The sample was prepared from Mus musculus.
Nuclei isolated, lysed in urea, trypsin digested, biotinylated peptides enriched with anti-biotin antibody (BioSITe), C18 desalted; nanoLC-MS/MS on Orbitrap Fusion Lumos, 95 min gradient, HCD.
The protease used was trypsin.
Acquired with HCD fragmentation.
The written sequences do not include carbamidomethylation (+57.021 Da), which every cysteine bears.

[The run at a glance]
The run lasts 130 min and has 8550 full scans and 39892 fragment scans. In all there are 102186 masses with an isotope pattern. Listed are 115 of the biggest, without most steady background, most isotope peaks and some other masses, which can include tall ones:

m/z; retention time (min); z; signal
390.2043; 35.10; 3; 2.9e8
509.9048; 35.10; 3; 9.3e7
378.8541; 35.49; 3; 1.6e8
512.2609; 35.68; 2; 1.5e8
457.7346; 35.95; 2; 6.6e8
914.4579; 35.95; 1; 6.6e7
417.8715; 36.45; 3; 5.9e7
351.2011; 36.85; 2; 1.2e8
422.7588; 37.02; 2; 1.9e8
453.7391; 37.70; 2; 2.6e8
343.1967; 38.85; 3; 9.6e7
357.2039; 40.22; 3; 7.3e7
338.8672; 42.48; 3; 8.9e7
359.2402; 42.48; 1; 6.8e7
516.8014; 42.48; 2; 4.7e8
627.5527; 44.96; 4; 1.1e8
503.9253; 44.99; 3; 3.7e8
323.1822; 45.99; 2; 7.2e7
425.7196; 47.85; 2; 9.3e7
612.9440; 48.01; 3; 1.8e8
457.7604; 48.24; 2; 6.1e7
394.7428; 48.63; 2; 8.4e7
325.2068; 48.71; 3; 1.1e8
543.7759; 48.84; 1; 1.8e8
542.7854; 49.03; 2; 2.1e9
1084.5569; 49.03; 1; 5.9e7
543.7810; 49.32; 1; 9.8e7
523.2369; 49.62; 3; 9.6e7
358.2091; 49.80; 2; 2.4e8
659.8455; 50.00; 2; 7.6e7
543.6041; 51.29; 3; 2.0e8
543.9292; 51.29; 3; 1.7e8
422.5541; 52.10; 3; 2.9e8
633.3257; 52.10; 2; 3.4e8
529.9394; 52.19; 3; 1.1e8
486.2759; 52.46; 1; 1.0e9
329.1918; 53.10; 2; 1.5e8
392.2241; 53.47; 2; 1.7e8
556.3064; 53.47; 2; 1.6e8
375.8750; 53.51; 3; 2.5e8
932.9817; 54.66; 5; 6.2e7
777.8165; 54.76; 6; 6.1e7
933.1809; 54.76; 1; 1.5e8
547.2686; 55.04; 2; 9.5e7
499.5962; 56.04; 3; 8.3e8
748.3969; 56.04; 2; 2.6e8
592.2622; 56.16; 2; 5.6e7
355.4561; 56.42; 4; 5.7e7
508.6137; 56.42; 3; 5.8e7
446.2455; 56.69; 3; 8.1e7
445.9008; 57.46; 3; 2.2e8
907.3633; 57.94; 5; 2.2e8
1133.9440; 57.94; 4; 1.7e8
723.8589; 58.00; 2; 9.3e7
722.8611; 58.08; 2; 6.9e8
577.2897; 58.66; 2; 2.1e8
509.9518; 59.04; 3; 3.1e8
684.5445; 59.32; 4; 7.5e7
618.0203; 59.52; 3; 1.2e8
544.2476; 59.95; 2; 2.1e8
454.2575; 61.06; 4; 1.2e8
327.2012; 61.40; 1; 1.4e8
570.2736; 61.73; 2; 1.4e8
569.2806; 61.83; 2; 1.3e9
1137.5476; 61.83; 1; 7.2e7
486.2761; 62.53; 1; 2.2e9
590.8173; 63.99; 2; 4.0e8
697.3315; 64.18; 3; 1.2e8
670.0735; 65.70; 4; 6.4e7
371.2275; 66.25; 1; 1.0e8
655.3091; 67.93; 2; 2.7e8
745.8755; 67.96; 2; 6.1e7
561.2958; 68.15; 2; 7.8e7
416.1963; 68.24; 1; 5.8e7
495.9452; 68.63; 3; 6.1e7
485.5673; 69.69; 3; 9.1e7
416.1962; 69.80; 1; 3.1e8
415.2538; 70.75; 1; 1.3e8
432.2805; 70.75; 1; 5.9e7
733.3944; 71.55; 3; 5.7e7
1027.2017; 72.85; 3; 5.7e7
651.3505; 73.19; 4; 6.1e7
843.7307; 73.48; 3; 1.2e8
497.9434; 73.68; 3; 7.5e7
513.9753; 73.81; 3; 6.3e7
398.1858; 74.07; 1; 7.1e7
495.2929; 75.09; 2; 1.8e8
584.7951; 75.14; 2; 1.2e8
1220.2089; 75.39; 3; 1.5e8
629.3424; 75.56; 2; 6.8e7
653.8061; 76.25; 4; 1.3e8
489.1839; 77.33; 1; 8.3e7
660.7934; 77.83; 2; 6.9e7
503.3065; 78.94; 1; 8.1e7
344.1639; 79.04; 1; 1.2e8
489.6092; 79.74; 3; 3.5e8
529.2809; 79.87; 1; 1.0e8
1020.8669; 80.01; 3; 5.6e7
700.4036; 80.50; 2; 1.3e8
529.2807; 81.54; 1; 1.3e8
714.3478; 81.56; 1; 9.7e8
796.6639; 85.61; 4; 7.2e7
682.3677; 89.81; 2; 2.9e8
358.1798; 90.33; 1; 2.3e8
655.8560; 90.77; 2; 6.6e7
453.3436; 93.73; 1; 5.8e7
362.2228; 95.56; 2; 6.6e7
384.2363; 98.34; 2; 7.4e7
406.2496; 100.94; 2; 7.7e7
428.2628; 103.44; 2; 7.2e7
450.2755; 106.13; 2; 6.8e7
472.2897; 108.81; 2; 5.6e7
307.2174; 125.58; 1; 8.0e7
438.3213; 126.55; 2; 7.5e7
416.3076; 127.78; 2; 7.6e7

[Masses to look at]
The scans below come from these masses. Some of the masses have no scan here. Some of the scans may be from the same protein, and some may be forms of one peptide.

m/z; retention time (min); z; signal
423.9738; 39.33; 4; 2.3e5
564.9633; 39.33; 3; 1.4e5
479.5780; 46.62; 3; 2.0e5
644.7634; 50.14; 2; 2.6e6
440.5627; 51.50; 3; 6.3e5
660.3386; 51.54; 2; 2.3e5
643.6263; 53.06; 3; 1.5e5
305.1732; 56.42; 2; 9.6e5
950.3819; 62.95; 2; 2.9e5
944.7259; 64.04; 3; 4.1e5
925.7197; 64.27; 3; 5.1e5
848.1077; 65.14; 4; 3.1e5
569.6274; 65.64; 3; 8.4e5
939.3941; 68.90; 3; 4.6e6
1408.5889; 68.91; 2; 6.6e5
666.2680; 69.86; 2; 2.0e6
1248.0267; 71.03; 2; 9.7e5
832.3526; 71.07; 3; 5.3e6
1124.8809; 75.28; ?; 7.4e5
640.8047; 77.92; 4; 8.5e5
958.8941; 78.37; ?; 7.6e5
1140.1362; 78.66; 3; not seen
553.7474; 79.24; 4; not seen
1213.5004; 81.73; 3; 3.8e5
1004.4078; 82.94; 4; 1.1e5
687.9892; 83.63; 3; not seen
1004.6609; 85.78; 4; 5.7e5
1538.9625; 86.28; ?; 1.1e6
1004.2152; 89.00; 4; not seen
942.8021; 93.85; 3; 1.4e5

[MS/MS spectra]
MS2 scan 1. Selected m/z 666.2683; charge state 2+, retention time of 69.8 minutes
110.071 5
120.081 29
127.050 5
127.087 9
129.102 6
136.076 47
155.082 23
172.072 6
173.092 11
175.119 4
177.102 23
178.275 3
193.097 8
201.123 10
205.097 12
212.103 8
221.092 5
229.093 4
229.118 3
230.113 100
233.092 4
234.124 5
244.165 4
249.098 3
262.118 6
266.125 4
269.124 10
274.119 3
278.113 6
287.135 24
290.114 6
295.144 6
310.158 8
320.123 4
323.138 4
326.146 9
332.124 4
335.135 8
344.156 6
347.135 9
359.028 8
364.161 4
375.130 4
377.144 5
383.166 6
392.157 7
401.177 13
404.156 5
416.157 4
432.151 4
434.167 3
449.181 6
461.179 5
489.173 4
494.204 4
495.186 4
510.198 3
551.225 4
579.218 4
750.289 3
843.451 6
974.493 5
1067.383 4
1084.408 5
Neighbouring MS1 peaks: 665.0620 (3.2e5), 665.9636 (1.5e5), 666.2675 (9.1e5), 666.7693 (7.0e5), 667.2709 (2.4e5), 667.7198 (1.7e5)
Annotation: 230.11 = y3 +PGG, 287.14 = y4 +G, 344.16 = y5 +G, 401.18 = y6 +G, 205.10 = b2 +GF, 262.12 = b3 +G, 377.14 = b4 +D, 434.17 = b5 +G, 212.10 = y3-18, 269.12 = y4-18, 416.16 = b5-18, 579.22 = b6-18, 750.29 = b8-18, 1084.41 = b12-18, 177.10 = a2, 234.12 = a3, 127.09 = int. GP-28, 155.08 = int. GP, 172.07 = int. NG, 193.10 = int. GY-28, 221.09 = int. GY, 278.11 = int. YN, 320.12 = int. FGD, 335.14 = int. GYN, 392.16 = int. GYNG, 120.08 = imm(F), 136.08 = imm(Y)
Likeliest peptide: GFGDGYNGYGGGPGG
Estimated probability: 99%
Protein: Heterogeneous nuclear ribonucleoproteins A2/B1 (Hnrnpa2b1, O88569)

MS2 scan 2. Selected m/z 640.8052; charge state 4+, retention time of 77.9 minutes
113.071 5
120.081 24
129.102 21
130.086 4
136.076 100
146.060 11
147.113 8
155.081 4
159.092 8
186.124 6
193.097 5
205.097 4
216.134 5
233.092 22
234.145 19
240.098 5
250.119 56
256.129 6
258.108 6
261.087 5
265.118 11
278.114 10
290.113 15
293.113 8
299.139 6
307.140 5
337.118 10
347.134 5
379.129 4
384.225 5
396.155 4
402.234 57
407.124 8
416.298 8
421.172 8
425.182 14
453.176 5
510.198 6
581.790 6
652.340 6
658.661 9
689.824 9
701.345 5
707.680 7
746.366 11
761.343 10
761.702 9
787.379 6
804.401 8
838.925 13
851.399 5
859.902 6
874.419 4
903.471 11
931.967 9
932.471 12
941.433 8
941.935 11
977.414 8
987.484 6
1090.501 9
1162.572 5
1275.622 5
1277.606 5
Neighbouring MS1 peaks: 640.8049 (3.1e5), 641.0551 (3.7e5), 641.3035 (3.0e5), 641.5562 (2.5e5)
Annotation: 147.11 = y1 +K, 234.15 = y2 +S, 402.23 = y4 +PA, 804.40 = y7 +MRD, 903.47 = y8 +V, 1162.57 = y10 +CV, 581.79 = y10(2+), 1277.61 = y11 +D, 689.82 = y12(2+) +T, 746.37 = y13(2+) +L, 838.93 = y15(2+) +GK, 931.97 = y16(2+) +W, 761.70 = y19(3+) +YEQ, 278.11 = b2 +NY, 129.10 = y1-18, 130.09 = y1-17, 216.13 = y2-18, 384.23 = y4-18, 787.38 = y7-17, 987.48 = y17-17(2+), 261.09 = b2-17, 250.12 = a2, 186.12 = int. GK, 240.10 = int. EQ-18, 256.13 = int. PAS, 258.11 = int. EQ, 265.12 = int. YE-28, 293.11 = int. YE, 421.17 = int. YEQ, 136.08 = imm(Y), 159.09 = imm(W), 932.47 = y16(2+)+i
Likeliest peptide: NYYEQWGKLTDCVVMRDPASK
Estimated probability: 99%
Protein: Heterogeneous nuclear ribonucleoproteins A2/B1 (Hnrnpa2b1, O88569)

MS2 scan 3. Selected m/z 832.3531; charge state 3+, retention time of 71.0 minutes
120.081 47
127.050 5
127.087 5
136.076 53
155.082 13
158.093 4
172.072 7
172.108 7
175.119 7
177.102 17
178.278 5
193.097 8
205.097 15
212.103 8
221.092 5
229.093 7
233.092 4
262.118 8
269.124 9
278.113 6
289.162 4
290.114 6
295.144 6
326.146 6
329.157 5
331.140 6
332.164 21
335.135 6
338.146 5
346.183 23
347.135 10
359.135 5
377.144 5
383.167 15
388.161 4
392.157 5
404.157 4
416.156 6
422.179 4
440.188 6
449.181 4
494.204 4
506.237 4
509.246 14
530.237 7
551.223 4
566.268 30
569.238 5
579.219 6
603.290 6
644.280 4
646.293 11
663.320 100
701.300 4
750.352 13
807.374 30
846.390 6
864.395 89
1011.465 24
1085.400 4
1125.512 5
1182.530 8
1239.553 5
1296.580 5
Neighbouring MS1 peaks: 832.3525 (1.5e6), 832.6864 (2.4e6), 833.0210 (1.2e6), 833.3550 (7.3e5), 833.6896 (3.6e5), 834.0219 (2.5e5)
Relative to scan 1, this peptide measures about 1163.52 Da heavier. Recurring here: that scan's b2, b3 and b4.
Annotation: 175.12 = y1 +R, 289.16 = y3 +GG, 346.18 = y4 +G, 509.25 = y5 +Y, 566.27 = y6 +G, 663.32 = y7 +P, 332.16 = y7(2+), 750.35 = y8 +S, 807.37 = y9 +G, 864.40 = y10 +G, 1011.47 = y11 +F, 506.24 = y11(2+), 1125.51 = y12 +N, 1182.53 = y13 +G, 1239.55 = y14 +G, 1296.58 = y15 +G, 205.10 = b2 +GF, 262.12 = b3 +G, 377.14 = b4 +D, 158.09 = y1-17, 329.16 = y4-17, 646.29 = y7-17, 846.39 = y10-18, 359.14 = b4-18, 416.16 = b5-18, 579.22 = b6-18, 1085.40 = b12-17, 177.10 = a2, 127.09 = int. GP-28, 155.08 = int. GP, 172.07 = int. NG, 193.10 = int. GY-28, 212.10 = int. GGP, 221.09 = int. GY, 229.09 = int. GGN, 269.12 = int. GGGP, 278.11 = int. YN, 335.14 = int. GYN, 383.17 = int. PGGGN, 392.16 = int. GYNG, 530.24 = int. PGGGNF, 120.08 = imm(F), 136.08 = imm(Y)
Likeliest peptide: GFGDGYNGYGGGPGGGNFGGSPGYGGGR
Estimated probability: 99%
Protein: Heterogeneous nuclear ribonucleoproteins A2/B1 (Hnrnpa2b1, O88569)

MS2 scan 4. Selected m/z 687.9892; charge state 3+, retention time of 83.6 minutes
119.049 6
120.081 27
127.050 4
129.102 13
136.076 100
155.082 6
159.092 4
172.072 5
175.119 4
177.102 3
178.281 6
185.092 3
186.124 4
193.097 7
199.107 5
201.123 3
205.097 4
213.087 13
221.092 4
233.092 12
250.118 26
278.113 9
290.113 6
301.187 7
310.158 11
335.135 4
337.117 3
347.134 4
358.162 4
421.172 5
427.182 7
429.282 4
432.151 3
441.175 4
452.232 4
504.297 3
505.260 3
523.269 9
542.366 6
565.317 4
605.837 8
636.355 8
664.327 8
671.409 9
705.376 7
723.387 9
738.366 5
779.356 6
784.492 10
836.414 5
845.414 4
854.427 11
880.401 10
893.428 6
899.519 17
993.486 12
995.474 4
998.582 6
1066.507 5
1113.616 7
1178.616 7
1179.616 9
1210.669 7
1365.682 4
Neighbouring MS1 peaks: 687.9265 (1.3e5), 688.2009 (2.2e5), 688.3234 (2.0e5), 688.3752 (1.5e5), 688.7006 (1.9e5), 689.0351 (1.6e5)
Relative to scan 2, this peptide measures about 498.25 Da lighter. The peaks in common include scan 2's b2. Moved by the same mass: that scan's y10 to 664.33 (y5 here), y11 to 779.36 (y6 here).
Annotation: 175.12 = y1 +R, 504.30 = y4 +VVM, 664.33 = y5 +C, 779.36 = y6 +D, 880.40 = y7 +T, 993.49 = y8 +L, 278.11 = b2 +NY, 441.18 = b3 +Y, 738.37 = y12-17(2+), 250.12 = a2, 421.17 = int. YEQ, 136.08 = imm(Y), 159.09 = imm(W)
Likeliest peptide: NYYEQWGKLTDCVVMR
Estimated probability: 99%
Protein: Heterogeneous nuclear ribonucleoproteins A2/B1 (Hnrnpa2b1, O88569)

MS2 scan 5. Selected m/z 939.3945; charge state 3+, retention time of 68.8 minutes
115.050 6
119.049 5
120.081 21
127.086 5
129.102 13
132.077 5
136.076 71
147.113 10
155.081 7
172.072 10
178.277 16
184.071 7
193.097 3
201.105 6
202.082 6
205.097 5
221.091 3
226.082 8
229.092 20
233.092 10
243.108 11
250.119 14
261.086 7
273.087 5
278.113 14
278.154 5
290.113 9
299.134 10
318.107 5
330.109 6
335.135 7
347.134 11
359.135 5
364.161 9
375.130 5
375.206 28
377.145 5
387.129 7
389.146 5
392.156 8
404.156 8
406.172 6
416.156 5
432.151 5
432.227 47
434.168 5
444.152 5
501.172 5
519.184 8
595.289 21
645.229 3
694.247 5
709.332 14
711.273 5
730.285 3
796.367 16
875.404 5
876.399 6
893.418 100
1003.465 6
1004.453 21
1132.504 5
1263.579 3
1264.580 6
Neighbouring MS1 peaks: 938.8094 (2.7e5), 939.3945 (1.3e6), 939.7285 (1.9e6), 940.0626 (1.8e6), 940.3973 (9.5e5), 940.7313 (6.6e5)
Annotation: 147.11 = y1 +K, 278.15 = y2 +M, 375.21 = y3 +P, 432.23 = y4 +G, 595.29 = y5 +Y, 709.33 = y6 +N, 796.37 = y7 +S, 893.42 = y8 +P, 1263.58 = y11 +NQQ, 115.05 = b2 +GG, 229.09 = b3 +N, 392.16 = b4 +Y, 129.10 = y1-18, 875.40 = y8-18, 876.40 = y8-17, 1003.47 = y9-18, 1004.45 = y9-17, 1132.50 = y10-17, 375.13 = b4-17, 432.15 = b5-17, 519.18 = b6-17, 364.16 = a4, 127.09 = int. GP-28, 155.08 = int. GP, 172.07 = int. GN, 184.07 = int. SN-18, 193.10 = int. YG-28, 202.08 = int. SN, 205.10 = int. FG, 221.09 = int. YG, 243.11 = int. NQ, 250.12 = int. NY-28, 278.11 = int. NY, 299.13 = int. PSN, 335.14 = int. GNY, 377.15 = int. NDF, 406.17 = int. YNQ, 434.17 = int. NDFG, 120.08 = imm(F), 136.08 = imm(Y)
Likeliest peptide: GGNYGSGSYNDFGNYNQQPSNYGPMK
Estimated probability: 90%
Protein: Heterogeneous nuclear ribonucleoproteins A2/B1 (Hnrnpa2b1, O88569)

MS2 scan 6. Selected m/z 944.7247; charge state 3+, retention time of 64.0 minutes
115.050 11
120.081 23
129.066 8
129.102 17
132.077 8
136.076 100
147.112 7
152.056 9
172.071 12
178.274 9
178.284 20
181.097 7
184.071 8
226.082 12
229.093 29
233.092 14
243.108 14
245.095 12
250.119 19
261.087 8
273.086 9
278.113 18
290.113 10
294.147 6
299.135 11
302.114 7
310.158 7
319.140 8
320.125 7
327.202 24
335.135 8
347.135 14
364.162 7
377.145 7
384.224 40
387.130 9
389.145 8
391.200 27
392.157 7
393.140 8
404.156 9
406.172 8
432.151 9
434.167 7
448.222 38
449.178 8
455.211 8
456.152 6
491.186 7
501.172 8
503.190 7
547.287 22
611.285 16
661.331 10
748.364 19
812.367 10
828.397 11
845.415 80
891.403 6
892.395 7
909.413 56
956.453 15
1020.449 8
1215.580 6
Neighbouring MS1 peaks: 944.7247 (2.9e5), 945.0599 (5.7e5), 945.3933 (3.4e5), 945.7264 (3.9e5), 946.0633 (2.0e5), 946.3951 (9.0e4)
Relative to scan 5, the neutral mass is about 15.99 Da heavier. The peaks in common include that scan's b2, b3, b4 and y1. Moved by the same mass: that scan's y2 to 294.15, y3 to 391.20, y4 to 448.22, y5 to 611.29, y7 to 812.37.
Annotation: 147.11 = y1 +K, 294.15 = y2 +M[Oxidation], 391.20 = y3 +P, 448.22 = y4 +G, 611.29 = y5 +Y, 812.37 = y7 +SN, 909.41 = y8 +P, 455.21 = y8(2+), 115.05 = b2 +GG, 229.09 = b3 +N, 392.16 = b4 +Y, 449.18 = b5 +G, 129.10 = y1-18, 327.20 = y3-64, 384.22 = y4-64, 547.29 = y5-64, 661.33 = y6-64, 748.36 = y7-64, 845.42 = y8-64, 891.40 = y8-18, 892.40 = y8-17, 1020.45 = y9-17, 1215.58 = y11-64, 432.15 = b5-17, 364.16 = a4, 299.14 = int. PSN, 319.14 = int. FGN, 320.13 = int. DFG, 335.14 = int. GNY, 377.15 = int. NDF, 393.14 = int. YND, 406.17 = int. YNQ, 434.17 = int. NDFG, 120.08 = imm(F), 136.08 = imm(Y)
Likeliest peptide: GGNYGSGSYNDFGNYNQQPSNYGPM[Oxidation]K
Estimated probability: 90%
Protein: Heterogeneous nuclear ribonucleoproteins A2/B1 (Hnrnpa2b1, O88569)

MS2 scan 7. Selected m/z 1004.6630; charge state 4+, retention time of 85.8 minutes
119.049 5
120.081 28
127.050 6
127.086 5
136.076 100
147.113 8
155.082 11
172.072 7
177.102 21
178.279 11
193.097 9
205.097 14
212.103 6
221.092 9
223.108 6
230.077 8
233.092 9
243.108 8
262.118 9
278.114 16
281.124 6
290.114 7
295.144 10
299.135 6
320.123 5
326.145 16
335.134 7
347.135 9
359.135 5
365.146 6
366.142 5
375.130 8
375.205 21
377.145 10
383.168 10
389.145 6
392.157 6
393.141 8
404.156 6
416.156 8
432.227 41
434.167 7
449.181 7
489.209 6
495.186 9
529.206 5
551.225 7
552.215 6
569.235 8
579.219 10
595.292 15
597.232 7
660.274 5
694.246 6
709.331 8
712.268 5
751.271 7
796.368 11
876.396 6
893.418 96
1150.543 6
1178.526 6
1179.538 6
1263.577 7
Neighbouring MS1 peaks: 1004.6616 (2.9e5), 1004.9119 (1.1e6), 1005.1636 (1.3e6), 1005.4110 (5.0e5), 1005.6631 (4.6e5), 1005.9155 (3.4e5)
Relative to scan 5, this peptide measures about 1199.46 Da heavier. Shared peaks include that scan's y1, y3, y4, y5, y6, y7, y8 and y11.
Annotation: 147.11 = y1 +K, 375.21 = y3 +PM, 432.23 = y4 +G, 595.29 = y5 +Y, 709.33 = y6 +N, 796.37 = y7 +S, 893.42 = y8 +P, 1263.58 = y11 +NQQ, 205.10 = b2 +GF, 262.12 = b3 +G, 377.15 = b4 +D, 434.17 = b5 +G, 597.23 = b6 +Y, 876.40 = y8-17, 359.14 = b4-18, 416.16 = b5-18, 579.22 = b6-18, 694.25 = b7-18, 751.27 = b8-18, 177.10 = a2, 569.24 = a6, 127.09 = int. GP-28, 155.08 = int. GP, 172.07 = int. GN, 193.10 = int. GY-28, 212.10 = int. GGP, 221.09 = int. GY, 230.08 = int. ND, 243.11 = int. NQ, 278.11 = int. NY, 281.12 = int. PSN-18, 299.14 = int. PSN, 320.12 = int. FGD, 326.15 = int. PGGN, 335.13 = int. GNY, 347.14 = int. SYN-18, 365.15 = int. SYN, 392.16 = int. NYN, 393.14 = int. YND, 449.18 = int. GNYN, 489.21 = int. PGGNY, 120.08 = imm(F), 136.08 = imm(Y)
Likeliest peptide: GFGDGYN[Deamidated]GYGGGPGGNYGSGSYNDFGNYNQQPSNYGPMK
Estimated probability: 55%
Could also be: GFGDGYNGYGGGPGGNYGSGSYNDFGNYNQQPSNYGPMK via the M+1 peak (15%)
The 1 Da shift has two readings: isotope or deamidation.
Protein: a variant or close relative of Heterogeneous nuclear ribonucleoproteins A2/B1 (Hnrnpa2b1, O88569), if the peptide is right

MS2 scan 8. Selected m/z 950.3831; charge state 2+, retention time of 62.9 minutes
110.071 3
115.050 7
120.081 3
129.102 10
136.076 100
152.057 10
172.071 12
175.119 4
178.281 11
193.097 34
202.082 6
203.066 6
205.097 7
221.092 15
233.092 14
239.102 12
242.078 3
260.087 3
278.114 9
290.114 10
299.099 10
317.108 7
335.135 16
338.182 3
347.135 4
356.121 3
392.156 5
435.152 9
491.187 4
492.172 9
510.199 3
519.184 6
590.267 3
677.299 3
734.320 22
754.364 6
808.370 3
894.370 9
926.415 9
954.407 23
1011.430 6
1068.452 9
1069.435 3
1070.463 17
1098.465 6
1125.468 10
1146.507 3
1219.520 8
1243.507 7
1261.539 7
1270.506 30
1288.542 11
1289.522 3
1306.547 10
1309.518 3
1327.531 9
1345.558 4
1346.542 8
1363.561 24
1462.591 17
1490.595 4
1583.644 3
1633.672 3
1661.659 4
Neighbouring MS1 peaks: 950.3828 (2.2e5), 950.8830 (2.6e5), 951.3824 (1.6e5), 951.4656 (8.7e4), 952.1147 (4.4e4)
Annotation: 239.10 = y2 +YG, 1219.52 = y12, 1306.55 = y13 +S, 1363.56 = y14 +G, 1583.64 = y16 +GY, 115.05 = b2 +GG, 202.08 = b3 +S, 317.11 = b4 +D, 894.37 = b10, 1098.47 = b12 +GF, 1270.51 = b14 +GD, 1327.53 = b15 +G, 1490.60 = b16 +Y, 1661.66 = b18 +NG, 221.09 = y2-18, 278.11 = y3-18, 392.16 = y4-18, 1288.54 = y13-18, 1289.52 = y13-17, 1345.56 = y14-18, 1346.54 = y14-17, 299.10 = b4-18, 356.12 = b5-18, 519.18 = b6-18, 1309.52 = b15-18, 1070.46 = a12, 1462.59 = a16, 1633.67 = a18, 172.07 = int. NG, 203.07 = int. SD, 205.10 = int. GF, 242.08 = int. GSD-18, 260.09 = int. GSD, 335.14 = int. GYN, 120.08 = imm(F), 136.08 = imm(Y)
Likeliest peptide: GGSDGYGSGRGFGDGYNGYG
Estimated probability: 99%
Protein: Heterogeneous nuclear ribonucleoproteins A2/B1 (Hnrnpa2b1, O88569)

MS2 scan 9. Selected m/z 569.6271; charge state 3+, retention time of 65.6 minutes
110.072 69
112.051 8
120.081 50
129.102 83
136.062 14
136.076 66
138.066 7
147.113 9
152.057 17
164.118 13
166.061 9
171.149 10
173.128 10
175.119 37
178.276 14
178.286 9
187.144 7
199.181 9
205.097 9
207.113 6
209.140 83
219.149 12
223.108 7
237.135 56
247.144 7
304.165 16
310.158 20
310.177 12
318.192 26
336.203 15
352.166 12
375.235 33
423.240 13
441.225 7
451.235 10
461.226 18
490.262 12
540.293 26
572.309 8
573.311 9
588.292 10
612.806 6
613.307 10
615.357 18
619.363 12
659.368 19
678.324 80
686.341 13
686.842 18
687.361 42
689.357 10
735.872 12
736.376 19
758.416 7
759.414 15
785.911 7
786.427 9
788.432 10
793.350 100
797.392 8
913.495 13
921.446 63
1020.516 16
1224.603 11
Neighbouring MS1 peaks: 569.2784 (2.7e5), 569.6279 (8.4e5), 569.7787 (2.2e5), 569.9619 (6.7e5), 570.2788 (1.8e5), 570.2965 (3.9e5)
Annotation: 175.12 = y1 +R, 375.24 = y3 +TV, 490.26 = y4 +D, 678.32 = y6 +GM, 793.35 = y7 +D, 921.45 = y8 +K, 461.23 = y8(2+), 1020.52 = y9 +V, 1224.60 = y11 +GF, 612.81 = y11(2+), 686.34 = y12(2+) +F, 735.87 = y13(2+) +V, 237.14 = b2 +HV, 336.20 = b3 +V, 540.29 = b5 +FG, 687.36 = b6 +F, 786.43 = b7 +V, 318.19 = b3-18, 209.14 = a2, 659.37 = a6, 205.10 = int. FG, 219.15 = int. VF-28, 247.14 = int. VF, 304.17 = int. VFG, 352.17 = int. FGF, 451.24 = int. VFGF, 110.07 = imm(H), 120.08 = imm(F), 686.84 = y12(2+)+i, 736.38 = y13(2+)+i
Likeliest peptide: HVVFGFVKDGMDTVR
Estimated probability: 99%
Protein: E3 SUMO-protein ligase RanBP2 (Ranbp2, Q9ERU9)

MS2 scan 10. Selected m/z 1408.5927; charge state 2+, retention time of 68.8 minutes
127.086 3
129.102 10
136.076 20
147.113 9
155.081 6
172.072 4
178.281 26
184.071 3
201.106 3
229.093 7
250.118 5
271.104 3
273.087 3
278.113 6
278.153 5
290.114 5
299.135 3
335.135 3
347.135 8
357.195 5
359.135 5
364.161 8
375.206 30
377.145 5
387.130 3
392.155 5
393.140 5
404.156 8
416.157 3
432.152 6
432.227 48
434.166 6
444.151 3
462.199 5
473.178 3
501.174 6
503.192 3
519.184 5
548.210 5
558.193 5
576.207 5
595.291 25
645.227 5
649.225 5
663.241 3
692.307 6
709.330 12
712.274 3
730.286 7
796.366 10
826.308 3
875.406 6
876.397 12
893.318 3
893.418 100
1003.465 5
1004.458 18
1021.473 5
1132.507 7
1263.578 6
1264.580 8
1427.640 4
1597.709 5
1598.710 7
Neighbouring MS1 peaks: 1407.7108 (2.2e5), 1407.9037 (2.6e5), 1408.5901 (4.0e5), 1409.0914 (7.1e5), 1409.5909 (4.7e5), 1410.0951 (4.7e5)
Same neutral mass as scan 5, in a different charge state and at about the same time. Recurring here: that scan's y2, y3, y4, y5, y6, y7, y8 and y11.
Annotation: 147.11 = y1 +K, 278.15 = y2 +M, 375.21 = y3 +P, 432.23 = y4 +G, 595.29 = y5 +Y, 709.33 = y6 +N, 796.37 = y7 +S, 893.42 = y8 +P, 1021.47 = y9 +Q, 1263.58 = y11 +NQ, 1597.71 = y14 +GNY, 229.09 = b3 +GGN, 392.16 = b4 +Y, 129.10 = y1-18, 357.20 = y3-18, 692.31 = y6-17, 875.41 = y8-18, 876.40 = y8-17, 1003.47 = y9-18, 1004.46 = y9-17, 1132.51 = y10-17, 432.15 = b5-17, 519.18 = b6-17, 576.21 = b7-17, 663.24 = b8-17, 364.16 = a4, 127.09 = int. GP-28, 155.08 = int. GP, 172.07 = int. GN, 250.12 = int. NY-28, 278.11 = int. NY, 299.14 = int. PSN, 335.14 = int. GNY, 377.15 = int. NDF, 393.14 = int. YND, 434.17 = int. NDFG, 462.20 = int. PSNY, 136.08 = imm(Y), 1264.58 = y11+i, 1598.71 = y14+i
Likeliest peptide: GGNYGSGSYNDFGNYNQQPSNYGPMK
Estimated probability: 99%
Protein: Heterogeneous nuclear ribonucleoproteins A2/B1 (Hnrnpa2b1, O88569)

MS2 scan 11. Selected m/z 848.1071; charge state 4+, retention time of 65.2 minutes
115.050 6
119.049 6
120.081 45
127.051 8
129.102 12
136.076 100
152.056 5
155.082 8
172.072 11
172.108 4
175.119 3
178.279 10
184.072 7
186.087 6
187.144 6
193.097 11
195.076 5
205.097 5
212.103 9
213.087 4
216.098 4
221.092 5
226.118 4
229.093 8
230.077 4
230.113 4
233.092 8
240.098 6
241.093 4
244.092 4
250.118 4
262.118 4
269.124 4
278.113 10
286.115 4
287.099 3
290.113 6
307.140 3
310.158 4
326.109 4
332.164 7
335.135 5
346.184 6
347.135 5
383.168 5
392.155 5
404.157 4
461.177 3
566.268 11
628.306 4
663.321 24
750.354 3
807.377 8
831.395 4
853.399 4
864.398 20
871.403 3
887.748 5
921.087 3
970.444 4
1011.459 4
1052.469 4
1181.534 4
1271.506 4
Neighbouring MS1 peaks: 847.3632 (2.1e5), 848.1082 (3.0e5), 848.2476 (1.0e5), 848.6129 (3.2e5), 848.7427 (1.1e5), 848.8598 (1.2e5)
Annotation: 175.12 = y1 +R, 346.18 = y4 +GGG, 566.27 = y6 +GY, 663.32 = y7 +P, 332.16 = y7(2+), 750.35 = y8 +S, 807.38 = y9 +G, 864.40 = y10 +G, 1011.46 = y11 +F, 115.05 = b2 +GG, 184.07 = b3-18, 155.08 = int. GP, 172.07 = int. NG, 193.10 = int. GY-28, 205.10 = int. GF, 212.10 = int. GGP, 221.09 = int. GY, 229.09 = int. GGN, 230.08 = int. GDG, 250.12 = int. YN-28, 262.12 = int. NF, 269.12 = int. GGGP, 278.11 = int. YN, 286.12 = int. GGGN, 335.14 = int. GYN, 383.17 = int. PGGGN, 392.16 = int. GYNG, 120.08 = imm(F), 136.08 = imm(Y)
Likeliest peptide: GGSDGYGSGRGFGDGYNGYGGGPGGGNFGGSPGYGGGR via the M+1 peak
Estimated probability: 55%
Protein: Heterogeneous nuclear ribonucleoproteins A2/B1 (Hnrnpa2b1, O88569), if the peptide is right

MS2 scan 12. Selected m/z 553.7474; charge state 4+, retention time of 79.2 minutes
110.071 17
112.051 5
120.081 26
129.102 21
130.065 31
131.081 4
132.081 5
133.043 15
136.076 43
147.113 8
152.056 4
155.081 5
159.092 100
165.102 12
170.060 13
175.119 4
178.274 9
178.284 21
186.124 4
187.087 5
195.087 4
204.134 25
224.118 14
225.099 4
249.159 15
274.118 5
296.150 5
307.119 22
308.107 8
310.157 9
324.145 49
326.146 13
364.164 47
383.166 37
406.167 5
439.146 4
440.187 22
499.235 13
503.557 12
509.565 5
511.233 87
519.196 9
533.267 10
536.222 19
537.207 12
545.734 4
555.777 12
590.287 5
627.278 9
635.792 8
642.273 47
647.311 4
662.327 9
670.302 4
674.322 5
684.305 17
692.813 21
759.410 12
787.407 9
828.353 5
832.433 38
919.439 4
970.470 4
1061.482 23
Annotation: 147.11 = y1 +K, 204.13 = y2 +G, 364.16 = y3 +C, 511.23 = y4 +F, 642.27 = y5 +M, 828.35 = y6 +W, 324.15 = b2 +WH, 499.24 = b8(2+), 555.78 = b9(2+) +I, 635.79 = b10(2+) +C, 692.81 = b11(2+) +N, 129.10 = y1-18, 186.12 = y2-18, 406.17 = y6-17(2+), 627.28 = b10-17(2+), 684.31 = b11-17(2+), 296.15 = a2, 225.10 = int. HS, 308.11 = int. FC, 439.15 = int. MFC, 110.07 = imm(H), 120.08 = imm(F), 133.04 = imm(C(cam)), 159.09 = imm(W)
Likeliest peptide: WHSGERPFICNWMFCGK
Estimated probability: 99%
Protein: Transcription factor Sp3 (Sp3, O70494)

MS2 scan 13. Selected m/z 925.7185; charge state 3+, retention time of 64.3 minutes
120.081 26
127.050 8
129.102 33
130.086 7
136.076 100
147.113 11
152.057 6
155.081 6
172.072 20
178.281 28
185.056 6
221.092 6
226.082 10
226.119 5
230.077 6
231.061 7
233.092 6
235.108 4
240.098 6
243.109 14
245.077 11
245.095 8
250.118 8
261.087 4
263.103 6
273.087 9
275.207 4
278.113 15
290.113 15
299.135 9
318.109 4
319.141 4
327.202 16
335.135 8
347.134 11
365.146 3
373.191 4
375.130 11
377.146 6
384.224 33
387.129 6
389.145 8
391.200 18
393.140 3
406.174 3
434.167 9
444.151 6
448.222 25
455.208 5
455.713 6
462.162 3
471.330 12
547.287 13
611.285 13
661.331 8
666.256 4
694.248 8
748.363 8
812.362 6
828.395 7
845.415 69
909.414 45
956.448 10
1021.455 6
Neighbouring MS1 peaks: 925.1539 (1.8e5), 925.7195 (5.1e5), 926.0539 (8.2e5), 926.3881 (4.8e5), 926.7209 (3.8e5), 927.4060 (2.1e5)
Against scan 6, the neutral mass is about 57.02 Da lighter. Recurring here: that scan's y1, y3, y4, y5, y7, y8 and y8(2+). Shifted by that mass: that scan's b3 to 172.07 (b2 here), b4 to 335.14 (b3 here).
Annotation: 147.11 = y1 +K, 391.20 = y3 +PM[Oxidation], 448.22 = y4 +G, 611.29 = y5 +Y, 812.36 = y7 +SN, 909.41 = y8 +P, 455.21 = y8(2+), 172.07 = b2 +GN, 335.14 = b3 +Y, 129.10 = y1-18, 130.09 = y1-17, 327.20 = y3-64, 373.19 = y3-18, 384.22 = y4-64, 547.29 = y5-64, 661.33 = y6-64, 748.36 = y7-64, 845.42 = y8-64, 318.11 = b3-17, 375.13 = b4-17, 462.16 = b5-17, 299.14 = int. PSN, 319.14 = int. FGN, 347.13 = int. SYN-18, 365.15 = int. SYN, 377.15 = int. NDF, 393.14 = int. YND, 406.17 = int. YNQ, 434.17 = int. NDFG, 120.08 = imm(F), 136.08 = imm(Y)
Likeliest peptide: GNYGSGSYNDFGNYNQQPSNYGPM[Oxidation]K
Estimated probability: 85%
Protein: Heterogeneous nuclear ribonucleoproteins A2/B1 (Hnrnpa2b1, O88569)

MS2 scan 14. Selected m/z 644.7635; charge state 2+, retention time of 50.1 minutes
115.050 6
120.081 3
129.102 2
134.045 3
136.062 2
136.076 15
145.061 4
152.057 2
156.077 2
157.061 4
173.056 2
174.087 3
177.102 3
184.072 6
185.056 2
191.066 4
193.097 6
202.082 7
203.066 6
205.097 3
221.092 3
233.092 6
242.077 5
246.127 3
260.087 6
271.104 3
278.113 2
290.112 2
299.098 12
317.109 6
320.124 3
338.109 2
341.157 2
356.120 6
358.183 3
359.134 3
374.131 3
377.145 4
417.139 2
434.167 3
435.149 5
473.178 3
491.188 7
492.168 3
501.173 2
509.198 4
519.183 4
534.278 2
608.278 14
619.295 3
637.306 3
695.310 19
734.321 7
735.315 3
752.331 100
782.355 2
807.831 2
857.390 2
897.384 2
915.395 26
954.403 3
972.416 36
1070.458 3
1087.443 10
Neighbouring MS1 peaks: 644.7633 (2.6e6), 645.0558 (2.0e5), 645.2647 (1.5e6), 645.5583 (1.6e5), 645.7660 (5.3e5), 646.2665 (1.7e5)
Relative to scan 8, the neutral mass is about 611.24 Da lighter. Shared peaks include scan 8's b2, b3 and b4. Shifted by that mass: scan 8's y12 to 608.28 (y6 here), y13 to 695.31 (y7 here), y14 to 752.33 (y8 here), y16 to 972.42 (y10 here).
Annotation: 134.05 = y1 +D, 191.07 = y2 +G, 608.28 = y6, 695.31 = y7 +S, 752.33 = y8 +G, 915.40 = y9 +Y, 972.42 = y10 +G, 1087.44 = y11 +D, 115.05 = b2 +GG, 202.08 = b3 +S, 317.11 = b4 +D, 374.13 = b5 +G, 173.06 = y2-18, 320.12 = y3-18, 377.15 = y4-18, 734.32 = y8-18, 897.38 = y9-18, 954.40 = y10-18, 184.07 = b3-18, 299.10 = b4-18, 356.12 = b5-18, 519.18 = b6-18, 174.09 = a3, 145.06 = int. GS, 177.10 = int. GF-28, 185.06 = int. SD-18, 193.10 = int. GY-28, 203.07 = int. SD, 205.10 = int. GF, 221.09 = int. GY, 242.08 = int. GSD-18, 260.09 = int. GSD, 278.11 = int. GYG, 358.18 = int. GSGR, 120.08 = imm(F), 136.08 = imm(Y)
Likeliest peptide: GGSDGYGSGRGFGD
Estimated probability: 99%
Protein: Heterogeneous nuclear ribonucleoproteins A2/B1 (Hnrnpa2b1, O88569)

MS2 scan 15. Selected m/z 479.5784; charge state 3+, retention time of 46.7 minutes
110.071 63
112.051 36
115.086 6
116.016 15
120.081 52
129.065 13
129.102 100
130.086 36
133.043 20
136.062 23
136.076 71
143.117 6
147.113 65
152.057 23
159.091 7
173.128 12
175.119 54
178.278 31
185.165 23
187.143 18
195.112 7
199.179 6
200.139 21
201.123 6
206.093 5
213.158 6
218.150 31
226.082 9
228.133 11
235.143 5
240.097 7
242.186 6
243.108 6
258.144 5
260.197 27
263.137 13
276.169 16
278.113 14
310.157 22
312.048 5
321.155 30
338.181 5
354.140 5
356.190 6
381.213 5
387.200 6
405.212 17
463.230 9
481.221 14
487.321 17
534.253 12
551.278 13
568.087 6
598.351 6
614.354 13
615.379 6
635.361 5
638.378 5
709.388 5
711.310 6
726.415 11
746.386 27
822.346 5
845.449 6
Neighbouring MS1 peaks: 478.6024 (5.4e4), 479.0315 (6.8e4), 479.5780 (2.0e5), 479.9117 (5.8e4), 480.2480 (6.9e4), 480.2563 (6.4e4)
Annotation: 147.11 = y1 +K, 260.20 = y2 +I, 187.14 = y3(2+) +I, 487.32 = y4 +N, 615.38 = y5 +Q, 276.17 = b2 +KF, 405.21 = b3 +E, 534.25 = b4 +E, 822.35 = b6 +CQ, 129.10 = y1-18, 130.09 = y1-17, 242.19 = y2-18, 598.35 = y5-17, 726.42 = y6-17, 387.20 = b3-18, 356.19 = int. QNI, 120.08 = imm(F), 133.04 = imm(C(cam))
Likeliest peptide: KFEECQQNIIK
Estimated probability: 99%
Protein: E3 SUMO-protein ligase RanBP2 (Ranbp2, Q9ERU9)

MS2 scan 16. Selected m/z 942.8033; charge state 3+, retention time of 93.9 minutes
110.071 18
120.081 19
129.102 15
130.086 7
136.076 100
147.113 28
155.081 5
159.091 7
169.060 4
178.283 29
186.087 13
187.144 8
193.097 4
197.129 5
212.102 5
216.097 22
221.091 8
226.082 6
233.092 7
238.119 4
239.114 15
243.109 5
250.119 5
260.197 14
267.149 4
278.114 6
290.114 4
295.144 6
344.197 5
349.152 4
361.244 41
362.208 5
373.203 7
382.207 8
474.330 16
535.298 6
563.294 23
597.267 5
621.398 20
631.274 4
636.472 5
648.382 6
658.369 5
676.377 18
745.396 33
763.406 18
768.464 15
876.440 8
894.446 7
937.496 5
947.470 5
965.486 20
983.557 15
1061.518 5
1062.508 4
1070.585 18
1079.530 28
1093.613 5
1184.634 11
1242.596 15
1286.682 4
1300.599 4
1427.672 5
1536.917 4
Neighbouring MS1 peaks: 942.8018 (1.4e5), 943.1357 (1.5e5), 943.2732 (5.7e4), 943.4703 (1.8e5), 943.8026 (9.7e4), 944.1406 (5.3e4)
Annotation: 147.11 = y1 +K, 260.20 = y2 +L, 361.24 = y3 +T, 474.33 = y4 +I, 621.40 = y5 +F, 768.46 = y6 +F, 983.56 = y8 +SQ, 1070.59 = y9 +S, 1184.63 = y10 +N, 239.11 = b2 +HT, 563.29 = b6, 676.38 = b7 +L, 763.41 = b8 +S, 382.21 = b8(2+), 894.45 = b9 +M, 965.49 = b10 +A, 1079.53 = b11 +N, 1242.60 = b12 +Y, 1427.67 = b14 +GQ, 129.10 = y1-18, 130.09 = y1-17, 658.37 = b7-18, 745.40 = b8-18, 373.20 = b8-18(2+), 876.44 = b9-18, 947.47 = b10-18, 1061.52 = b11-18, 1062.51 = b11-17, 535.30 = a6, 648.38 = a7, 937.50 = a10, 155.08 = int. GP, 186.09 = int. AN, 193.10 = int. YG-28, 212.10 = int. GPG, 216.10 = int. NT, 221.09 = int. YG, 243.11 = int. QN, 250.12 = int. NY-28, 267.15 = int. FF-28, 278.11 = int. NY, 290.11 = int. SMA, 295.14 = int. FF, 344.20 = int. FIT-18, 349.15 = int. ANY, 362.21 = int. FIT, 110.07 = imm(H), 120.08 = imm(F), 136.08 = imm(Y)
Likeliest peptide: HTGPGLLSMANYGQNTNSSQFFITLK
Estimated probability: 99%
Protein: E3 SUMO-protein ligase RanBP2 (Ranbp2, Q9ERU9)

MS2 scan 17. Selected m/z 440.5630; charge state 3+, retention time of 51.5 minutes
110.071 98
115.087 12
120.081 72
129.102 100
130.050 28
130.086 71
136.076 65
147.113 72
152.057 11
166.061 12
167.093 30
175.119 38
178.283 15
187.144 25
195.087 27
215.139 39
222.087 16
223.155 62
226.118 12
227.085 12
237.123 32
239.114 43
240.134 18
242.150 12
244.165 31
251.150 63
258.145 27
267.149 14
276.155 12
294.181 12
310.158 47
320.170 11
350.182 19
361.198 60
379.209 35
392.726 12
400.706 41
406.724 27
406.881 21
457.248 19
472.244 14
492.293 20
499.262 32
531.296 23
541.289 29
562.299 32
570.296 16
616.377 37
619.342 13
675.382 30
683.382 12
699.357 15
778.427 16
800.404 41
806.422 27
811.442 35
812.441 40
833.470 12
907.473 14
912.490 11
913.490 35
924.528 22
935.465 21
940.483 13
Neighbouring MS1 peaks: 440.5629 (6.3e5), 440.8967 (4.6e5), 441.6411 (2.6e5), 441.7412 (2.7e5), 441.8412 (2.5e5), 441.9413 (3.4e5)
Annotation: 147.11 = y1 +K, 276.16 = y2 +E, 541.29 = y8(2+), 361.20 = y8(3+), 406.88 = y9(3+) +H, 239.11 = b2 +TH, 800.40 = b6, 400.71 = b6(2+), 913.49 = b7 +L, 457.25 = b7(2+), 129.10 = y1-18, 130.09 = y1-17, 258.15 = y2-18, 562.30 = int. YRLE, 110.07 = imm(H), 136.08 = imm(Y)
Likeliest peptide: THYRLELMEK
Estimated probability: 99%
Protein: FACT complex subunit SSRP1 (Ssrp1, Q08943)

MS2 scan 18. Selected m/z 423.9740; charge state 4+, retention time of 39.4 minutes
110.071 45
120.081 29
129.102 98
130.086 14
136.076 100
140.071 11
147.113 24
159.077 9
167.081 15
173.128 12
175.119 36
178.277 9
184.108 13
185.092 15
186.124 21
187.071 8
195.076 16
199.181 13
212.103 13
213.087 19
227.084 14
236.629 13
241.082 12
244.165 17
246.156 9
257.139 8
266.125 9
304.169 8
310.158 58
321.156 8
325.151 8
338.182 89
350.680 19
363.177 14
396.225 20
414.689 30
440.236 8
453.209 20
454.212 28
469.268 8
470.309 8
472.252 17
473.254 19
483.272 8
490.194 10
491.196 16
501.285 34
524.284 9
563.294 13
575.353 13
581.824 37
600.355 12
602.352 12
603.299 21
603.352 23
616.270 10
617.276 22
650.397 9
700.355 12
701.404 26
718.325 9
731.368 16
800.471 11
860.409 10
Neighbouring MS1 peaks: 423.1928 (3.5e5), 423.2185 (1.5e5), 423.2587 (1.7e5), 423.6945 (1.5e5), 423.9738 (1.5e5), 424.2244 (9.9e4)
Annotation: 147.11 = y1 +K, 501.29 = y2 +K[Biotin], 600.36 = y3 +V, 701.40 = y4 +T, 800.47 = y5 +V, 469.27 = y6(2+) +H, 581.82 = y9(2+) +PGA, 266.13 = b5(2+), 129.10 = y1-18, 130.09 = y1-17, 483.27 = y2-18, 241.08 = b2-18, 110.07 = imm(H)
Likeliest peptide: EESGKPGAHVTVK[Biotin]K
Estimated probability: 90%
Protein: Heterogeneous nuclear ribonucleoproteins A2/B1 (Hnrnpa2b1, O88569)

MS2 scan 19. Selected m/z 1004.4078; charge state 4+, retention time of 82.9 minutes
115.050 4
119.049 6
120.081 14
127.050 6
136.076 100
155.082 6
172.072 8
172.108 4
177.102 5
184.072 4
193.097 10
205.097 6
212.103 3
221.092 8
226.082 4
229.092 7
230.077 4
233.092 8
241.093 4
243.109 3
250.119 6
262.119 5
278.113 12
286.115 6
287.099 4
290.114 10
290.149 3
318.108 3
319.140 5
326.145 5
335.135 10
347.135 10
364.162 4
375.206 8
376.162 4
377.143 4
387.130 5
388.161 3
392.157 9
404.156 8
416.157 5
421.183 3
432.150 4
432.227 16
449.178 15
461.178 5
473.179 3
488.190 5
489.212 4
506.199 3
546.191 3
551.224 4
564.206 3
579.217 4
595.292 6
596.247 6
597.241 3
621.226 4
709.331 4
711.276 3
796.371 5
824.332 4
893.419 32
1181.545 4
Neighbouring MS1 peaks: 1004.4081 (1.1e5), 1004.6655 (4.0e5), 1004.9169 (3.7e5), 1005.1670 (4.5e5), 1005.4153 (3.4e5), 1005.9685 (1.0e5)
Relative to scan 10, this peptide measures about 1198.43 Da heavier. The peaks in common include that scan's y3, y4, y5, y6, y7 and y8.
Annotation: 375.21 = y3 +PMK, 432.23 = y4 +G, 595.29 = y5 +Y, 709.33 = y6 +N, 796.37 = y7 +S, 893.42 = y8 +P, 205.10 = b2 +GF, 262.12 = b3 +G, 377.14 = b4 +D, 711.28 = b7 +GYN, 416.16 = b5-18, 579.22 = b6-18, 177.10 = a2, 115.05 = int. GG, 155.08 = int. GP, 172.07 = int. NG, 193.10 = int. GY-28, 212.10 = int. GGP, 221.09 = int. GY, 229.09 = int. GGN, 230.08 = int. ND, 243.11 = int. NQ, 250.12 = int. YN-28, 278.11 = int. YN, 319.14 = int. FGN, 326.15 = int. PGGN, 335.14 = int. GYN, 392.16 = int. NYN, 449.18 = int. GNYN, 489.21 = int. PGGNY, 120.08 = imm(F), 136.08 = imm(Y)
Likeliest peptide: GFGDGYNGYGGGPGGNYGSGSYNDFGNYNQQPSNYGPMK
Estimated probability: 90%
Protein: a variant or close relative of Heterogeneous nuclear ribonucleoproteins A2/B1 (Hnrnpa2b1, O88569)

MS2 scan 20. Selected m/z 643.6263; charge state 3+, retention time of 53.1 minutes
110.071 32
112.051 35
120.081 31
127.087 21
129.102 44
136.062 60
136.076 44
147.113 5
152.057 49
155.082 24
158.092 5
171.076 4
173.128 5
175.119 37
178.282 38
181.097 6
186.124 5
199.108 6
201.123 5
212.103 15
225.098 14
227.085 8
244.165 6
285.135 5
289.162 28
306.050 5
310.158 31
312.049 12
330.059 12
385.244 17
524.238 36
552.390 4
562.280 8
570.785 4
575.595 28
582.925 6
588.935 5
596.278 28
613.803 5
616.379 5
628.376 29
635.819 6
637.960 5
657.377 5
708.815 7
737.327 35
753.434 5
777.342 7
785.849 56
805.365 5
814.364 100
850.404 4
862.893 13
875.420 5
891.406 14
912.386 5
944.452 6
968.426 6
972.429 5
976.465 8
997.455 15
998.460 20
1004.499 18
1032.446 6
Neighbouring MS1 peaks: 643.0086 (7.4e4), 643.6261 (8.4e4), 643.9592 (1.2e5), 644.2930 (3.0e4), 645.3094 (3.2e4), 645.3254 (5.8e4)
Annotation: 175.12 = y1 +R, 596.28 = y6, 912.39 = y10, 708.82 = y14(2+), 737.33 = y15(2+) +G, 785.85 = y16(2+) +P, 814.36 = y17(2+) +G, 862.89 = y18(2+) +P, 575.60 = y18(3+), 891.41 = y19(2+) +G, 777.34 = b16(2+), 158.09 = y1-17, 805.37 = y17-18(2+), 212.10 = int. GPG, 120.08 = imm(F), 136.08 = imm(Y)
Likeliest peptide: FGPGPGSNFRGGSDGYGSGR
Estimated probability: 99%
Protein: Heterogeneous nuclear ribonucleoproteins A2/B1 (Hnrnpa2b1, O88569)

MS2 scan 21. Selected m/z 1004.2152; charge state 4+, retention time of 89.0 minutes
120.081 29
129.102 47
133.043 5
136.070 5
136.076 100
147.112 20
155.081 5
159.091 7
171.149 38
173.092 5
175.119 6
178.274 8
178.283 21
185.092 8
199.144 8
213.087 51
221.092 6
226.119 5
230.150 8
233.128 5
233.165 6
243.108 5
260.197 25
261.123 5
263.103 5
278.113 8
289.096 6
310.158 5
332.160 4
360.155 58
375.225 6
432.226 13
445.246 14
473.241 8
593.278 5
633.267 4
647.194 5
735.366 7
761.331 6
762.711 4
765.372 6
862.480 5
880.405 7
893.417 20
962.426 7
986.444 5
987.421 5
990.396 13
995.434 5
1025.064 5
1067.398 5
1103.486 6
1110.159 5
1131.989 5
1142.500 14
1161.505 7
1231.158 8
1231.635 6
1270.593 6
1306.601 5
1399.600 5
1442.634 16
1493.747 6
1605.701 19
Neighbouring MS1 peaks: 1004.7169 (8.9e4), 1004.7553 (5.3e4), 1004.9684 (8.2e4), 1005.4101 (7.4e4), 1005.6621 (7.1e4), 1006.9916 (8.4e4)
Annotation: 147.11 = y1 +K, 260.20 = y2 +L, 375.23 = y3 +D, 765.37 = y6 +ENF, 880.41 = y7 +D, 995.43 = y8 +D, 1142.50 = y9 +F, 1270.59 = y10 +K, 1442.63 = y12 +GD, 1605.70 = y13 +Y, 1103.49 = y20(2+), 1306.60 = y23(2+) +KYN[Deamidated], 199.14 = b2 +VV, 129.10 = y1-18, 310.16 = y5-17(2+), 171.15 = a2, 185.09 = int. PD-28, 213.09 = int. PD, 221.09 = int. YG, 230.15 = int. TK, 243.11 = int. QGG, 263.10 = int. DF, 289.10 = int. CQ, 360.16 = int. PDF, 473.24 = int. PDFI, 633.27 = int. PDFIC, 761.33 = int. PDFICQ, 120.08 = imm(F), 133.04 = imm(C(cam)), 136.08 = imm(Y)
Likeliest peptide: VVPDFICQGGDITKYN[Deamidated]GTGGQSIYGDKFDDENFDLK
Estimated probability: 85%
Protein: E3 SUMO-protein ligase RanBP2 (Ranbp2, Q9ERU9)

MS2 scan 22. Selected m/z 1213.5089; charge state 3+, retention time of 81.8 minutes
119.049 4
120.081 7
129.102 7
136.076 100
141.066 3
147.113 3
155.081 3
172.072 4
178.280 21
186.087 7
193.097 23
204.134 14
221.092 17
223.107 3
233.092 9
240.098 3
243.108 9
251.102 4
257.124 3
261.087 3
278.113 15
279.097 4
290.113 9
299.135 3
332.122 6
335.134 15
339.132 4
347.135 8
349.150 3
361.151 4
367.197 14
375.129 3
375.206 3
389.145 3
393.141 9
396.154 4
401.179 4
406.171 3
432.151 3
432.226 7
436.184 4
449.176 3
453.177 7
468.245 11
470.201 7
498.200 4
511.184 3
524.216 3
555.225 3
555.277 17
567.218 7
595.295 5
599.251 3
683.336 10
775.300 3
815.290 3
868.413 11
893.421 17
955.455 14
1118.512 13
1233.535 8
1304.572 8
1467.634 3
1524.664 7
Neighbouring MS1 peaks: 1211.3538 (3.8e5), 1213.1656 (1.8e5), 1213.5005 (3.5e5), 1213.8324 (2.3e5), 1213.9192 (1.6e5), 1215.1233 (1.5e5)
Relative to scan 19, this peptide measures about 376.10 Da lighter. The peaks in common include that scan's y3, y4, y5 and y8.
Annotation: 147.11 = y1 +K, 375.21 = y3 +PM, 432.23 = y4 +G, 595.30 = y5 +Y, 893.42 = y8 +PSN, 221.09 = b2 +GY, 335.13 = b3 +N, 555.23 = b5 +GY, 129.10 = y1-18, 375.13 = b4-17, 193.10 = a2, 172.07 = int. GGG, 278.11 = int. GYG, 299.14 = int. PSN, 393.14 = int. YND, 406.17 = int. YNQ, 449.18 = int. GNYN, 498.20 = int. YNGY, 120.08 = imm(F), 136.08 = imm(Y)
Likeliest peptide: GYNGYGGGPGGNYGSGSYNDFGNYNQQPSNYGPMK
Estimated probability: 60%
Protein: a variant or close relative of Heterogeneous nuclear ribonucleoproteins A2/B1 (Hnrnpa2b1, O88569), if the peptide is right

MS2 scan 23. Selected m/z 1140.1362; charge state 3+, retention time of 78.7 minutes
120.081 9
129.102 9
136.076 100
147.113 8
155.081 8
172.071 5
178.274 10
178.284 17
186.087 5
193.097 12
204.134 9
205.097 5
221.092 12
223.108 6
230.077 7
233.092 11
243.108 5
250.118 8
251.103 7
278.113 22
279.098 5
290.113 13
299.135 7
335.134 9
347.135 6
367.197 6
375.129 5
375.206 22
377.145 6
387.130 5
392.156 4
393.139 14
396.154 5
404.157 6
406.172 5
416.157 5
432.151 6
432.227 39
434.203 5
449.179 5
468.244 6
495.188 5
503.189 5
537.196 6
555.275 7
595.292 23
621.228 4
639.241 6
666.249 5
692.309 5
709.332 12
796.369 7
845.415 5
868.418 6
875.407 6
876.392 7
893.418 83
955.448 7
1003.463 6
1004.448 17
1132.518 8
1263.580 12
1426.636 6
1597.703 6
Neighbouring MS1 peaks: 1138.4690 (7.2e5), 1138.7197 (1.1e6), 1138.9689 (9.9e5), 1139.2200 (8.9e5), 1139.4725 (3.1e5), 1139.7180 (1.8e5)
Against scan 19, this peptide measures about 596.22 Da lighter. Recurring here: that scan's y3, y4, y5, y6, y7 and y8.
Annotation: 147.11 = y1 +K, 375.21 = y3 +PM, 432.23 = y4 +G, 595.29 = y5 +Y, 709.33 = y6 +N, 796.37 = y7 +S, 893.42 = y8 +P, 1263.58 = y11 +NQQ, 1426.64 = y12 +Y, 1597.70 = y14 +GN, 172.07 = b2 +NG, 335.13 = b3 +Y, 392.16 = b4 +G, 449.18 = b5 +G, 129.10 = y1-18, 692.31 = y6-17, 875.41 = y8-18, 876.39 = y8-17, 1003.46 = y9-18, 1004.45 = y9-17, 1132.52 = y10-17, 375.13 = b4-17, 432.15 = b5-17, 155.08 = int. GP, 193.10 = int. GY-28, 205.10 = int. FG, 221.09 = int. GY, 223.11 = int. SY-28, 230.08 = int. ND, 233.09 = int. SY-18, 243.11 = int. NQ, 250.12 = int. NY-28, 251.10 = int. SY, 278.11 = int. NY, 299.14 = int. PSN, 377.15 = int. NDF, 393.14 = int. YND, 406.17 = int. YNQ, 120.08 = imm(F), 136.08 = imm(Y)
Likeliest peptide: NGYGGGPGGNYGSGSYNDFGNYNQQPSNYGPMK
Estimated probability: 90%
Protein: a variant or close relative of Heterogeneous nuclear ribonucleoproteins A2/B1 (Hnrnpa2b1, O88569)

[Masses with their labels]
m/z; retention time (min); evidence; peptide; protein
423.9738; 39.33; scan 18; EESGKPGAHVTVK[Biotin]K; Hnrnpa2b1
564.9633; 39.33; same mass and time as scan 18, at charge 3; EESGKPGAHVTVK[Biotin]K; Hnrnpa2b1
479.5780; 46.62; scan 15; KFEECQQNIIK; Ranbp2
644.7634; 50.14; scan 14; GGSDGYGSGRGFGD; Hnrnpa2b1
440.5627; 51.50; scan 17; THYRLELMEK; Ssrp1
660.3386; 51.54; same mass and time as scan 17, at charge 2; THYRLELMEK; Ssrp1
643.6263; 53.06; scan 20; FGPGPGSNFRGGSDGYGSGR; Hnrnpa2b1
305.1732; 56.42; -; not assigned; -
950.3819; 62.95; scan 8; GGSDGYGSGRGFGDGYNGYG; Hnrnpa2b1
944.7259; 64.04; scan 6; GGNYGSGSYNDFGNYNQQPSNYGPM[Oxidation]K; Hnrnpa2b1
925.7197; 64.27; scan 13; GNYGSGSYNDFGNYNQQPSNYGPM[Oxidation]K; Hnrnpa2b1
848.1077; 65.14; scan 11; GGSDGYGSGRGFGDGYNGYGGGPGGGNFGGSPGYGGGR via the M+1 peak (uncertain); Hnrnpa2b1, if the peptide is right
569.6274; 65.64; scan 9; HVVFGFVKDGMDTVR; Ranbp2
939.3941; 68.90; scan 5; GGNYGSGSYNDFGNYNQQPSNYGPMK; Hnrnpa2b1
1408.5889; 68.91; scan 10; GGNYGSGSYNDFGNYNQQPSNYGPMK; Hnrnpa2b1
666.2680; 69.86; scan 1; GFGDGYNGYGGGPGG; Hnrnpa2b1
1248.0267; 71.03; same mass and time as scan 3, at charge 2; GFGDGYNGYGGGPGGGNFGGSPGYGGGR; Hnrnpa2b1
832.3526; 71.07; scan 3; GFGDGYNGYGGGPGGGNFGGSPGYGGGR; Hnrnpa2b1
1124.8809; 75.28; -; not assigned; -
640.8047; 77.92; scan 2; NYYEQWGKLTDCVVMRDPASK; Hnrnpa2b1
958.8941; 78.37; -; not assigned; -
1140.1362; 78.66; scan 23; NGYGGGPGGNYGSGSYNDFGNYNQQPSNYGPMK; a variant or close relative of Hnrnpa2b1
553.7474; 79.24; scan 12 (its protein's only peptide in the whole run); WHSGERPFICNWMFCGK; Sp3 (rests on one peptide)
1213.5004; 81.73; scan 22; GYNGYGGGPGGNYGSGSYNDFGNYNQQPSNYGPMK (uncertain); a variant or close relative of Hnrnpa2b1, if the peptide is right
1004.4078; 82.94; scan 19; GFGDGYNGYGGGPGGNYGSGSYNDFGNYNQQPSNYGPMK; a variant or close relative of Hnrnpa2b1
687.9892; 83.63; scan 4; NYYEQWGKLTDCVVMR; Hnrnpa2b1
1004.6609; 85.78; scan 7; GFGDGYN[Deamidated]GYGGGPGGNYGSGSYNDFGNYNQQPSNYGPMK (uncertain); a variant or close relative of Hnrnpa2b1, if the peptide is right
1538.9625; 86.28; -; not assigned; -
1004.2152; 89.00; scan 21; VVPDFICQGGDITKYN[Deamidated]GTGGQSIYGDKFDDENFDLK; Ranbp2
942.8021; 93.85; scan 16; HTGPGLLSMANYGQNTNSSQFFITLK; Ranbp2

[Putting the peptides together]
- Scans 1, 2, 3, 4, 5, 6, 8, 10, 13, 14, 18, 19, 20 and 23: 12 peptides of Heterogeneous nuclear ribonucleoproteins A2/B1 (Hnrnpa2b1, O88569) or of its close relatives. Scans 7, 11 and 22 may belong here too.
- Scans 9, 15, 16 and 21: 4 peptides of E3 SUMO-protein ligase RanBP2 (Ranbp2, Q9ERU9). These scans cover residues 2865-2875, 2945-3006 and 3015-3029 of its 3053 residues.